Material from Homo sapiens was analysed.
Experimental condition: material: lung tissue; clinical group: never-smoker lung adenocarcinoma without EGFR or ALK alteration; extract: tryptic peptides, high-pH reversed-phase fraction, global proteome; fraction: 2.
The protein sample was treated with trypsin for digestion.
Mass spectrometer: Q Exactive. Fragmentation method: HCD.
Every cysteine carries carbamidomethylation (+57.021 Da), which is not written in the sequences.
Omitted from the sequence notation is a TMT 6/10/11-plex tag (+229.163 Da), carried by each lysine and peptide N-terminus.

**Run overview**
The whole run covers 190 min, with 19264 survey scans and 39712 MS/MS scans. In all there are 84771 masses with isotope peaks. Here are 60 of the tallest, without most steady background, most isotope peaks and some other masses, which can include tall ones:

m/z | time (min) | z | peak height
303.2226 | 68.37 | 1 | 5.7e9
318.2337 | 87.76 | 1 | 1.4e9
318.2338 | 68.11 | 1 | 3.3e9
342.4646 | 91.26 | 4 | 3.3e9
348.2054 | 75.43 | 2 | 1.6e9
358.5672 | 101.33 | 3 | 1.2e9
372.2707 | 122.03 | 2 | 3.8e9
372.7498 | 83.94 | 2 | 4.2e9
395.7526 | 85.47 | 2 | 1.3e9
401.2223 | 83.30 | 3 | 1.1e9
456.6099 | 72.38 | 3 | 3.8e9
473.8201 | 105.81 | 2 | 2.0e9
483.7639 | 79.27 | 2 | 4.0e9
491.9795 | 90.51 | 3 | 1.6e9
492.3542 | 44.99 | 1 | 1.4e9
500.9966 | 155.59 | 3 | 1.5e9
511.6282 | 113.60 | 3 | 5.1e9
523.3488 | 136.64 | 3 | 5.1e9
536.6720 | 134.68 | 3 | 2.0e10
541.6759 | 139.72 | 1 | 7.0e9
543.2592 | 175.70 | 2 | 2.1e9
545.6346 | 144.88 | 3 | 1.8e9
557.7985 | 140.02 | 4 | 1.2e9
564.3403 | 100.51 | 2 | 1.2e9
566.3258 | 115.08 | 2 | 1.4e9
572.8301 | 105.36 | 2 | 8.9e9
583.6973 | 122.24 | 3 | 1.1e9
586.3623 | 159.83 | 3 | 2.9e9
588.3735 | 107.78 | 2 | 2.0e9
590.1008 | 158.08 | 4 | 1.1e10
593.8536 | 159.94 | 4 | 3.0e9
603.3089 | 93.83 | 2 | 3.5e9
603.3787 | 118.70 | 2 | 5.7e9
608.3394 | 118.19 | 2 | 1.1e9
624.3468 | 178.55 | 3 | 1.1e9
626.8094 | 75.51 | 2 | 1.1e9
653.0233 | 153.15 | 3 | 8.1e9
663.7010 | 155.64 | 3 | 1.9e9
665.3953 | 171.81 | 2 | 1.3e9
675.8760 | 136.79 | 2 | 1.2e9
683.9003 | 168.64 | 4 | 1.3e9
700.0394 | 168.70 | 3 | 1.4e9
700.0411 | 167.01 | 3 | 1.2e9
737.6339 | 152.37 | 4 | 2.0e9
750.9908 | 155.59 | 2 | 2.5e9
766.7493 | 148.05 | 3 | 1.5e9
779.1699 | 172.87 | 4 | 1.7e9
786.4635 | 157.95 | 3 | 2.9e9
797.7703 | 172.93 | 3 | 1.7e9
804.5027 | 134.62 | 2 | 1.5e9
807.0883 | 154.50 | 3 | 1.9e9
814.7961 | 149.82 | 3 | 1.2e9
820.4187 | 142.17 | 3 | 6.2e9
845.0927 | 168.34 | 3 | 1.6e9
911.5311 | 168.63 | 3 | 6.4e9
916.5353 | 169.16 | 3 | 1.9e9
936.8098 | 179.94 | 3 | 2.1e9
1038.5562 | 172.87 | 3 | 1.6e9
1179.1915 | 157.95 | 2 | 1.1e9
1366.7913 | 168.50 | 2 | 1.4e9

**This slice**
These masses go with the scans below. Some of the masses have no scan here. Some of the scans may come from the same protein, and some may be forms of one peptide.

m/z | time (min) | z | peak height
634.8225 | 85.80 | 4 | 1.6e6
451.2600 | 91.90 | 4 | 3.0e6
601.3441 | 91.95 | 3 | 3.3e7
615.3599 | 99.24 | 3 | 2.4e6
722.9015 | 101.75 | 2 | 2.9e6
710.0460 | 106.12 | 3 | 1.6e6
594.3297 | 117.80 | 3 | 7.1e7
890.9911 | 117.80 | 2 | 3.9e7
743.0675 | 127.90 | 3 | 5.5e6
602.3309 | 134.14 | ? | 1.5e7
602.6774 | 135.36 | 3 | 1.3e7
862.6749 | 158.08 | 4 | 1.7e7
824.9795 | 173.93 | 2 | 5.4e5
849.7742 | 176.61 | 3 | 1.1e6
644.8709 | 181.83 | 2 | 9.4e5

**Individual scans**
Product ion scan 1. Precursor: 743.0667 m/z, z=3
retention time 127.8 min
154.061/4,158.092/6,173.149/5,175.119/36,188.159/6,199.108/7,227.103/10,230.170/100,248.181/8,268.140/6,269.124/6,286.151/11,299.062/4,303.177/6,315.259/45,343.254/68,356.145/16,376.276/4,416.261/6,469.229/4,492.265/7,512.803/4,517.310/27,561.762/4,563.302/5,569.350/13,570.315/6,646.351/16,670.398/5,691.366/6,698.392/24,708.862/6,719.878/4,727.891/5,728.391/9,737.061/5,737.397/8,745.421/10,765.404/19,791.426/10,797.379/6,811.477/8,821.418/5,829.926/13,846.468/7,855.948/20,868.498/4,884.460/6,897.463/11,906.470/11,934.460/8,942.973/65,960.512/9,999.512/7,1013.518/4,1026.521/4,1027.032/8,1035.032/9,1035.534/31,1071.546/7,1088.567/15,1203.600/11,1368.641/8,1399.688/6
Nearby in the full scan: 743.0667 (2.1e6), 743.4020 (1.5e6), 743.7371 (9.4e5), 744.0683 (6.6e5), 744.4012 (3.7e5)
Peptide call: LPEELGRDQNTVETLQR, probability 99%
Protein: Spectrin beta chain, non-erythrocytic 1 (SPTBN1, Q01082)
Marked peaks: 158.09: y1-NH3, 175.12: y1, 199.11: int PE-CO, 227.10: int PE, 230.17: tag ion, 286.15: y2-NH3, 303.18: y2, 315.26: a1, 343.25: b1, 356.15: int PEE, 416.26: y3, 469.23: int PEEL, 512.80: b7²⁺, 517.31: y4, 569.35: b3, 570.32: b8²⁺, 646.35: y5, 670.40: a4, 691.37: b10²⁺, 698.39: b4, 708.86: y12²⁺, 728.39: y6-NH3, 737.06: precursor-H2O³⁺, 737.40: precursor-NH3³⁺, 745.42: y6, 765.40: y13²⁺, 791.43: b12²⁺, 811.48: b5, 821.42: y14-NH3²⁺, 829.93: y14²⁺, 846.47: y7, 855.95: b13²⁺, 868.50: b6, 897.46: b14-H2O²⁺, 906.47: b14²⁺, 934.46: y16-NH3²⁺, 942.97: y16²⁺, 960.51: y8, 1027.03: b16²⁺, 1071.55: y9-NH3, 1088.57: y9, 1203.60: y10, 1399.69: y12-NH3

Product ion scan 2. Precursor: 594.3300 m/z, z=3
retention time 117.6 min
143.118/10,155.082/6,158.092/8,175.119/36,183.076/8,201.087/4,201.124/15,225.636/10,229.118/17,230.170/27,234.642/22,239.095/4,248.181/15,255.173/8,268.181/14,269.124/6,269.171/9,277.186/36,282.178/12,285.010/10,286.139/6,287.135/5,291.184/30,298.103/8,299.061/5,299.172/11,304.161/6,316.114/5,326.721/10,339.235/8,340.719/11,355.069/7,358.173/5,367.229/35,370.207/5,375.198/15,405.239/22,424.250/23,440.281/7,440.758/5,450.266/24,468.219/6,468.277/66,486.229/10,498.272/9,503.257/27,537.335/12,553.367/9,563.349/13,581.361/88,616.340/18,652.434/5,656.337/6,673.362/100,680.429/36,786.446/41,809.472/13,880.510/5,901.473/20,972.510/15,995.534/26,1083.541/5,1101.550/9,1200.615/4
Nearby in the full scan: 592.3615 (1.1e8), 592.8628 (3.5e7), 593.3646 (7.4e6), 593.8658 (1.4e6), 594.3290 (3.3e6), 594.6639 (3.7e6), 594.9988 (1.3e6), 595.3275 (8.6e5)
Peptide call: HTLVEADIGIQAER, probability 99%
Protein: Spectrin beta chain, non-erythrocytic 1 (SPTBN1, Q01082)
Marked peaks: 158.09: y1-NH3, 175.12: y1, 183.08: int EA-H2O, 201.09: int EA, 201.12: int VE-CO, 225.64: b2-H2O²⁺, 229.12: int VE, 230.17: tag ion, 234.64: b2²⁺, 282.18: b3-H2O²⁺, 286.14: int DIG, 287.14: y2-NH3, 291.18: b3²⁺, 298.10: int EAD-H2O, 299.17: int GIQ, 304.16: y2, 316.11: int EAD, 339.24: a1, 340.72: b4²⁺, 358.17: y3-NH3, 367.23: b1, 370.21: int GIQA, 375.20: y3, 405.24: b5²⁺, 440.28: a2, 440.76: b6²⁺, 450.27: b2-H2O, 468.28: b2, 486.23: y4-NH3, 498.27: b7²⁺, 503.26: y4, 553.37: a3, 563.35: b3-H2O, 581.36: b3, 616.34: y5, 652.43: a4, 656.34: y6-NH3, 673.36: y6, 680.43: b4, 786.45: y7, 809.47: b5, 880.51: b6, 901.47: y8, 972.51: y9, 995.53: b7, 1083.54: y10-H2O, 1101.55: y10, 1200.62: y11

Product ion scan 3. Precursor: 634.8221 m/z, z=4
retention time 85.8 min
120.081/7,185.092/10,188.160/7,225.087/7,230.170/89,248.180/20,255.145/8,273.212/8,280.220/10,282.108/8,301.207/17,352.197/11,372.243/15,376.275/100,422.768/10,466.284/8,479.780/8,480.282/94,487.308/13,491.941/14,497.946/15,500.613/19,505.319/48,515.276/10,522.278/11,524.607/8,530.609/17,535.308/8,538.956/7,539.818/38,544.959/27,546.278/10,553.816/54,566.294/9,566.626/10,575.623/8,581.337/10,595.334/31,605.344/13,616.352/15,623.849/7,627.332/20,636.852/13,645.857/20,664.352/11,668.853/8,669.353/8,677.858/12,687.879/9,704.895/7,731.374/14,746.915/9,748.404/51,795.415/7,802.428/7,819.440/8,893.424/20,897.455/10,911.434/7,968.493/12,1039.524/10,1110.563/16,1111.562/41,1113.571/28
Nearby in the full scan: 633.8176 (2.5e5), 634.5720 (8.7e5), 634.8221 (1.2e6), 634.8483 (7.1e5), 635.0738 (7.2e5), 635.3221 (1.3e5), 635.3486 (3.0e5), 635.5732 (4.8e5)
Peptide call: KQEDFM(+15.99)TTM(+15.99)DANEEK, probability 90%
Protein: Spectrin beta chain, non-erythrocytic 1 (SPTBN1, Q01082)
Marked peaks: 120.08: Imm-F, 230.17: tag ion, 376.28: y1, 422.77: b3²⁺, 480.28: b4²⁺, 487.31: y2-H2O, 505.32: y2, 553.82: b5²⁺, 616.35: y3-H2O, 627.33: b6²⁺, 668.85: b7-H2O²⁺, 669.35: b7-H2O²⁺+i, 677.86: b7²⁺, 731.37: y4-NH3, 748.40: y4, 819.44: y5

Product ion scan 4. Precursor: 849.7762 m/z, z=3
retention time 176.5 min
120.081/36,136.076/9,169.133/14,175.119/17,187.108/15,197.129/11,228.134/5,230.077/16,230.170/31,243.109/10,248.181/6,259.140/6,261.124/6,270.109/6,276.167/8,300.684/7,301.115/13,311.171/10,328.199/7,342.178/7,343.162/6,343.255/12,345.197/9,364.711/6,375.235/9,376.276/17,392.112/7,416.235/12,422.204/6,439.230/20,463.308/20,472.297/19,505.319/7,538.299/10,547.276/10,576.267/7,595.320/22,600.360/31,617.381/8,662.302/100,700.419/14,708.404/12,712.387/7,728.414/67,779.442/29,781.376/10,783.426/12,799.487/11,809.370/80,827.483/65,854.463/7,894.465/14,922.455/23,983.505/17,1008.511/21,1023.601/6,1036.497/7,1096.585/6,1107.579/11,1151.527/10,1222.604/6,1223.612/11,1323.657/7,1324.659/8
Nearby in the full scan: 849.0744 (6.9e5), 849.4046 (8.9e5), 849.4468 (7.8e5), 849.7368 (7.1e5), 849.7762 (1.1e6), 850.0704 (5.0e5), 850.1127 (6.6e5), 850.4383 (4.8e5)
Peptide call: ATFYAAEIMCGLQ(+0.98)FLHSK with an M+1 precursor, probability 60%; ATFYAAEIMCGLQFLHSK with an M+2 precursor, probability 10%
The extra dalton could be deamidation or an isotope peak.
Protein: Protein kinase C delta type (PRKCD, Q05655), if the peptide is right
Marked peaks for the leading candidate: 120.08: Imm-F, 136.08: Imm-Y, 230.17: tag ion, 300.68: y3²⁺, 376.28: y1, 463.31: y2, 600.36: y3, 712.39: b4, 783.43: b5, 854.46: b6, 983.51: b7, 1096.59: b8

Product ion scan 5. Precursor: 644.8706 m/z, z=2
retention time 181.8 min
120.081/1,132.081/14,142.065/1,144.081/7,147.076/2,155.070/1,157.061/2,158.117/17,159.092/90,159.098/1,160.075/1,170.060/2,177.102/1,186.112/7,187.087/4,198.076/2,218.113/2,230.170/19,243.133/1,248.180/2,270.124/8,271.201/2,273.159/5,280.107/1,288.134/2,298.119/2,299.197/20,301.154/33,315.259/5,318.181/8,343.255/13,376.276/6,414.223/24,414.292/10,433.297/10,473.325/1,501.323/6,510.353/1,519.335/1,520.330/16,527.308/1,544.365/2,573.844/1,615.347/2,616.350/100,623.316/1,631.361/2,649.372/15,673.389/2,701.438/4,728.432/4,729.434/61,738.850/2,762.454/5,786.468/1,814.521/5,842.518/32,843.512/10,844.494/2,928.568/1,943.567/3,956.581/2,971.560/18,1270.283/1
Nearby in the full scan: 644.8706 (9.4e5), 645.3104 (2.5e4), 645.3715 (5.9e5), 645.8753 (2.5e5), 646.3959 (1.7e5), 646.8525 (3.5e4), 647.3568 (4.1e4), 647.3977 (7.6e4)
Peptide call: LASDLLEWI, probability 99%
Protein: Spectrin beta chain, non-erythrocytic 1 (SPTBN1, Q01082) (or a close relative)
Marked peaks: 159.09: Imm-W, 230.17: tag ion, 243.13: int LE, 315.26: a1, 318.18: y2, 343.26: b1, 414.29: b2, 473.33: a3, 501.32: b3, 616.35: b4, 673.39: y5, 701.44: a5, 729.43: b5, 814.52: a6, 842.52: b6, 943.57: a7, 971.56: b7

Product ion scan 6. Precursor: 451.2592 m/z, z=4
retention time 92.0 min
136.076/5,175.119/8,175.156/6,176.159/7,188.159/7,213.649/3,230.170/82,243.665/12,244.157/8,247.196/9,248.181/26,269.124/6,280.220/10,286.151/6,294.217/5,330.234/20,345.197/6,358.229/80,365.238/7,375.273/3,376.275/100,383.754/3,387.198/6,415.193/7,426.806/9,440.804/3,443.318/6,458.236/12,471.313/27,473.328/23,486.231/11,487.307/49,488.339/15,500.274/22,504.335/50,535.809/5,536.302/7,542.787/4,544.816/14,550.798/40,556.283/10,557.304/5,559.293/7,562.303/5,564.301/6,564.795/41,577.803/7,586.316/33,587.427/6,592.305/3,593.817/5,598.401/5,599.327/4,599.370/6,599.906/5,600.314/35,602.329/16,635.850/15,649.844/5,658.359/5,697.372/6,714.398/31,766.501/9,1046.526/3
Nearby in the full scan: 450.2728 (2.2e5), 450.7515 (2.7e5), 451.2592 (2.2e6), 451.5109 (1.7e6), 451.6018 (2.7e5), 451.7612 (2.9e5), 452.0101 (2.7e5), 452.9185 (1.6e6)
Peptide call: QLQDEREAVQK, probability 99%
Protein: a variant or close relative of Spectrin beta chain, non-erythrocytic 1 (SPTBN1, Q01082)
Marked peaks: 230.17: tag ion, 244.16: y2-NH3²⁺, 286.15: int ER, 330.23: a1, 358.23: b1, 376.28: y1, 415.19: int ERE, 443.32: a2, 471.31: b2, 486.23: int EREA, 487.31: y2-NH3, 500.27: b6²⁺, 504.34: y2, 535.81: y7-H2O²⁺, 536.30: y7-NH3²⁺, 544.82: y7²⁺, 556.28: b7-NH3²⁺, 564.80: b7²⁺, 593.82: y8-NH3²⁺, 599.37: b3, 600.31: b8²⁺, 602.33: y8²⁺, 649.84: b9²⁺, 697.37: b4-NH3, 714.40: b4

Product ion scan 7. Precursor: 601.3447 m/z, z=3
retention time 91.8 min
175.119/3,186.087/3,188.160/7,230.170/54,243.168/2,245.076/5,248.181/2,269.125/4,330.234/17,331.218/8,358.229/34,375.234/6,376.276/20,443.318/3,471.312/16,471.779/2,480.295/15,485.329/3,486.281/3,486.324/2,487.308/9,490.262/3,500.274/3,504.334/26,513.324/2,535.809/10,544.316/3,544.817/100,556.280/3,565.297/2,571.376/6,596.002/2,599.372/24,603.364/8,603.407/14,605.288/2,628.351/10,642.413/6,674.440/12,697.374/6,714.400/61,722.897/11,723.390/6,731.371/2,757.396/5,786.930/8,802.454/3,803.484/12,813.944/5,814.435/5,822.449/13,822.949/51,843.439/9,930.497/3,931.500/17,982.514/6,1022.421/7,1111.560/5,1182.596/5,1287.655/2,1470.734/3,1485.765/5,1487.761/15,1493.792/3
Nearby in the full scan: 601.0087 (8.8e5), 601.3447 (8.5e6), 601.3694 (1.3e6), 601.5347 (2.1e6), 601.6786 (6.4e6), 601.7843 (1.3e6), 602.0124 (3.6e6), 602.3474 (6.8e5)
Same neutral mass as scan 6, in a different charge state and at about the same time. The peaks in common include scan 6's b1, b2, b3, b4, b6²⁺, y1, y2 and y7²⁺.
Peptide call: QLQDEREAVQK, probability 99%
Protein: a variant or close relative of Spectrin beta chain, non-erythrocytic 1 (SPTBN1, Q01082)
Marked peaks: 230.17: tag ion, 245.08: int DE, 330.23: a1, 358.23: b1, 376.28: y1, 443.32: a2, 471.31: b2, 471.78: y6-NH3²⁺, 480.30: y6²⁺, 486.32: y2-H2O, 487.31: y2-NH3, 500.27: b6²⁺, 504.33: y2, 535.81: y7-H2O²⁺, 544.82: y7²⁺, 556.28: b7-NH3²⁺, 571.38: a3, 599.37: b3, 603.41: y3, 674.44: y4, 697.37: b4-NH3, 714.40: b4, 722.90: y10²⁺, 803.48: y5, 843.44: b5, 982.51: b6-NH3, 1111.56: b7-NH3, 1182.60: b8-NH3

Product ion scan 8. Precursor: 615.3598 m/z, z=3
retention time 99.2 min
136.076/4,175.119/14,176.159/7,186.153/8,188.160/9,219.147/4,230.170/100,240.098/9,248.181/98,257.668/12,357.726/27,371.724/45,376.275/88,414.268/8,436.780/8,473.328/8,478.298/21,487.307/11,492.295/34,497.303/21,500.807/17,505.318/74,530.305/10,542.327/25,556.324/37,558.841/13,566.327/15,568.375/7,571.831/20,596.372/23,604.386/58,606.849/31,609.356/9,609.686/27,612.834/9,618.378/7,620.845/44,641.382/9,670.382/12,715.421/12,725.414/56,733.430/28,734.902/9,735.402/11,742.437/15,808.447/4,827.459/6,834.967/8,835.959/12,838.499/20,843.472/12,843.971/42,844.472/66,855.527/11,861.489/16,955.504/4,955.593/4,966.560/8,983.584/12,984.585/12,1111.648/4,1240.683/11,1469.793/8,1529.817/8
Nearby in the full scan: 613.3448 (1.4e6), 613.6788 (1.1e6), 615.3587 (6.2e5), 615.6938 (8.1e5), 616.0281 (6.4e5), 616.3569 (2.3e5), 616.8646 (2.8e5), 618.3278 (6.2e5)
Peptide call: QRVELQQEVEK, probability 98%
Protein: Transcription factor MafK (MAFK, O60675)
Marked peaks: 230.17: tag ion, 257.67: b2²⁺, 371.72: b4²⁺, 376.28: y1, 487.31: y2-H2O, 492.30: b6²⁺, 497.30: b2-NH3, 505.32: y2, 556.32: b7²⁺, 596.37: b3-NH3, 604.39: y3, 609.36: precursor-H2O³⁺, 609.69: precursor-NH3³⁺, 620.85: b8²⁺, 670.38: b9²⁺, 715.42: y4-H2O, 725.41: b4-NH3, 733.43: y4, 734.90: b10²⁺, 735.40: b10²⁺+i, 742.44: b4, 838.50: b5-NH3, 843.47: y5-H2O, 855.53: b5, 861.49: y5, 955.59: a6, 966.56: b6-NH3, 983.58: b6, 984.59: b6+i, 1111.65: b7, 1240.68: b8

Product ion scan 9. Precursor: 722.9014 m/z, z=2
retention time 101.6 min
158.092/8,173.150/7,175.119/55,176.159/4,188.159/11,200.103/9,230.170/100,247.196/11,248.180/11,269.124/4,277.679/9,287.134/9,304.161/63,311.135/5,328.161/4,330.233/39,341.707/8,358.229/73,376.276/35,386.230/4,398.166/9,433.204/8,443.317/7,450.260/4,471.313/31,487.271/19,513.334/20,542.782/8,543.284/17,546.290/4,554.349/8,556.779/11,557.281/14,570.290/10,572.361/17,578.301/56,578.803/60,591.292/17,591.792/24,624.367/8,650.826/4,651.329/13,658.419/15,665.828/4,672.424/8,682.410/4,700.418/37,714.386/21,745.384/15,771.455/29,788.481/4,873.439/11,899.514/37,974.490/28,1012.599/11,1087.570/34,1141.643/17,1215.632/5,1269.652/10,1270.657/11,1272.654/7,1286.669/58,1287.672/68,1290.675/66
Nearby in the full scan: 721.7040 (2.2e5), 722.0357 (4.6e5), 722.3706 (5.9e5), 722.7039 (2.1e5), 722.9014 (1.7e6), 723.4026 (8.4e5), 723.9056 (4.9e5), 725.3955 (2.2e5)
Peptide call: QLTQAQLEER, probability 99%
Protein: Caveolae-associated protein 1 (CAVIN1, Q6NZI2)
Marked peaks: 158.09: y1-NH3, 175.12: y1, 200.10: int QA, 230.17: tag ion, 287.13: y2-NH3, 304.16: y2, 328.16: int QAQ, 330.23: a1, 358.23: b1, 433.20: y3, 443.32: a2, 471.31: b2, 546.29: y4, 554.35: b3-H2O, 572.36: b3, 672.42: a4, 682.41: b4-H2O, 700.42: b4, 714.39: precursor-NH3²⁺, 745.38: y6, 771.46: b5, 873.44: y7, 899.51: b6, 974.49: y8, 1012.60: b7, 1087.57: y9, 1141.64: b8

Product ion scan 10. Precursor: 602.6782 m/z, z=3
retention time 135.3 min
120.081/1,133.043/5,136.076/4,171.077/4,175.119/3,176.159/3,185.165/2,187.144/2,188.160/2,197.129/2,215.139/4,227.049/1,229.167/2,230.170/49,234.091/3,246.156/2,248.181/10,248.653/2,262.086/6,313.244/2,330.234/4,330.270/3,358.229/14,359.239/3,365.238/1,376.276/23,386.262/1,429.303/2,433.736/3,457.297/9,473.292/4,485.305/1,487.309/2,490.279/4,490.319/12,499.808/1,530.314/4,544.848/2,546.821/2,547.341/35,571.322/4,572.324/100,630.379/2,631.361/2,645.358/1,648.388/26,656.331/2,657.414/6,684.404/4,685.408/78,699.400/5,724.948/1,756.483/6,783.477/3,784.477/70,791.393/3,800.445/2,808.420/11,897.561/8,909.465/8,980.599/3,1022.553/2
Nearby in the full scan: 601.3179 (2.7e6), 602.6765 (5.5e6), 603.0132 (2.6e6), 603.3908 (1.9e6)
Peptide call: QVDIVITCTGNK, probability 99%
Protein: Adenosylhomocysteinase 3 (AHCYL2, Q96HN2)
Marked peaks: 133.04: Imm-C(cam), 187.14: int IT-CO, 197.13: int IT-H2O, 215.14: int IT, 230.17: tag ion, 234.09: int TC-CO, 262.09: int TC, 330.23: a1, 358.23: b1, 376.28: y1, 429.30: a2, 457.30: b2, 473.29: y2-NH3, 490.32: y2, 530.31: y3-NH3, 547.34: y3, 572.32: b3, 630.38: y4-H2O, 631.36: y4-NH3, 648.39: y4, 657.41: a4, 685.41: b4, 756.48: a5, 784.48: b5, 791.39: y5-NH3, 808.42: y5, 897.56: b6, 909.47: y6, 980.60: b7-H2O, 1022.55: y7

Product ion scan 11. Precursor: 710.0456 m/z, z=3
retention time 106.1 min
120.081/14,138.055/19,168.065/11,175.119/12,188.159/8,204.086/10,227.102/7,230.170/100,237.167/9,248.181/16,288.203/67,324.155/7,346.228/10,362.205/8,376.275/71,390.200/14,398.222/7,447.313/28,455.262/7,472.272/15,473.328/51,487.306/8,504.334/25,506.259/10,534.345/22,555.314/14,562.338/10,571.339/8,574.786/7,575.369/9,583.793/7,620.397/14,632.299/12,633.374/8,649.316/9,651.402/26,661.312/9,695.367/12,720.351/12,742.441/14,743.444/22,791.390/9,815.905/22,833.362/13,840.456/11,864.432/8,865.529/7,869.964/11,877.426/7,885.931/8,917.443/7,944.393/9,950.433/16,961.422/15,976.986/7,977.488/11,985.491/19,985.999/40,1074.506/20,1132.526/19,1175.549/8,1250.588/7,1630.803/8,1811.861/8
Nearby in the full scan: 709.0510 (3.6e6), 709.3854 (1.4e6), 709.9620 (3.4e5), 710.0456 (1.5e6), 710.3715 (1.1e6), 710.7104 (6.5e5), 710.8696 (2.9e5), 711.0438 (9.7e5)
Peptide call: CTGTAANSRDTIFQK, probability 99%
Protein: Protein kinase C delta type (PRKCD, Q05655)
Marked peaks: 120.08: Imm-F, 230.17: tag ion, 362.21: a1, 376.28: y1, 390.20: b1, 487.31: y2-NH3, 504.33: y2, 574.79: b9²⁺, 632.30: b10²⁺, 649.32: b4, 651.40: y3, 720.35: b5, 791.39: b6, 865.53: y5, 869.96: y14²⁺

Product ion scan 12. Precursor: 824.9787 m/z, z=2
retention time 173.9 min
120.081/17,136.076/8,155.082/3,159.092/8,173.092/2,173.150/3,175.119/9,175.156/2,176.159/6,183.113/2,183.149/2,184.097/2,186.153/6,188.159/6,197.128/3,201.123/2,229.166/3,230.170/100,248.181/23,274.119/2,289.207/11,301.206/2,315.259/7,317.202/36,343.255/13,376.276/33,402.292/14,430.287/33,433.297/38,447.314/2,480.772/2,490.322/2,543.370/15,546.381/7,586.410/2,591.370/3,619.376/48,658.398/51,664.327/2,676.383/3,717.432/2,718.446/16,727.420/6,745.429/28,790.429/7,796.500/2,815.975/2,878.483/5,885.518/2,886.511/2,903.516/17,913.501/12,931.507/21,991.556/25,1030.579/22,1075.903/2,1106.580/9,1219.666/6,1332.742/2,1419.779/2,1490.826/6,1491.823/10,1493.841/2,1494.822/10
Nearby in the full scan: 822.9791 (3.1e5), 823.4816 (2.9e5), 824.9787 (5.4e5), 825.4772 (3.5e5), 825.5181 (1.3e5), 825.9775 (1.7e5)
Peptide call: SILDSWVWGK, probability 99%
Protein: E3 ubiquitin-protein ligase HERC2 (HERC2, O95714)
Marked peaks: 159.09: Imm-W, 230.17: tag ion, 274.12: int SW, 289.21: a1, 317.20: b1, 376.28: y1, 402.29: a2, 430.29: b2, 433.30: y2, 543.37: b3, 619.38: y3, 658.40: b4, 717.43: a5, 718.45: y4, 727.42: b5-H2O, 745.43: b5, 815.98: precursor-H2O²⁺, 903.52: a6, 913.50: b6-H2O, 931.51: b6, 991.56: y6, 1030.58: b7, 1106.58: y7, 1219.67: y8, 1332.74: y9

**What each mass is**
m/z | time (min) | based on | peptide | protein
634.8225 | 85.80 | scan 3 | KQEDFM(+15.99)TTM(+15.99)DANEEK | SPTBN1
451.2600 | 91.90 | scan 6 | QLQDEREAVQK | a variant or close relative of SPTBN1
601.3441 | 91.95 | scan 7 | QLQDEREAVQK | a variant or close relative of SPTBN1
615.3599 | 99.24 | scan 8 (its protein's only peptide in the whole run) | QRVELQQEVEK | MAFK (rests on one peptide)
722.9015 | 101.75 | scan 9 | QLTQAQLEER | CAVIN1
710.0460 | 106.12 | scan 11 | CTGTAANSRDTIFQK | PRKCD
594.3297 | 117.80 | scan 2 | HTLVEADIGIQAER | SPTBN1
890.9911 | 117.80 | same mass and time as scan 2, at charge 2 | HTLVEADIGIQAER | SPTBN1
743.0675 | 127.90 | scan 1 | LPEELGRDQNTVETLQR | SPTBN1
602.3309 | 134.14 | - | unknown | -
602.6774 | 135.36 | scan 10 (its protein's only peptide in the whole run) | QVDIVITCTGNK | AHCYL2 (rests on one peptide)
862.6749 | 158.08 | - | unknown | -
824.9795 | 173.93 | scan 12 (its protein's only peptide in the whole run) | SILDSWVWGK | HERC2 (rests on one peptide)
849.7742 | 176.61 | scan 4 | ATFYAAEIMCGLQ(+0.98)FLHSK with an M+1 precursor (uncertain) | PRKCD, if the peptide is right
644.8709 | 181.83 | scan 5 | LASDLLEWI | SPTBN1 (or a close relative)

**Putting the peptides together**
- Scans 1, 2, 3, 5, 6 and 7: 5 peptides of Spectrin beta chain, non-erythrocytic 1 (SPTBN1, Q01082) or of its close relatives.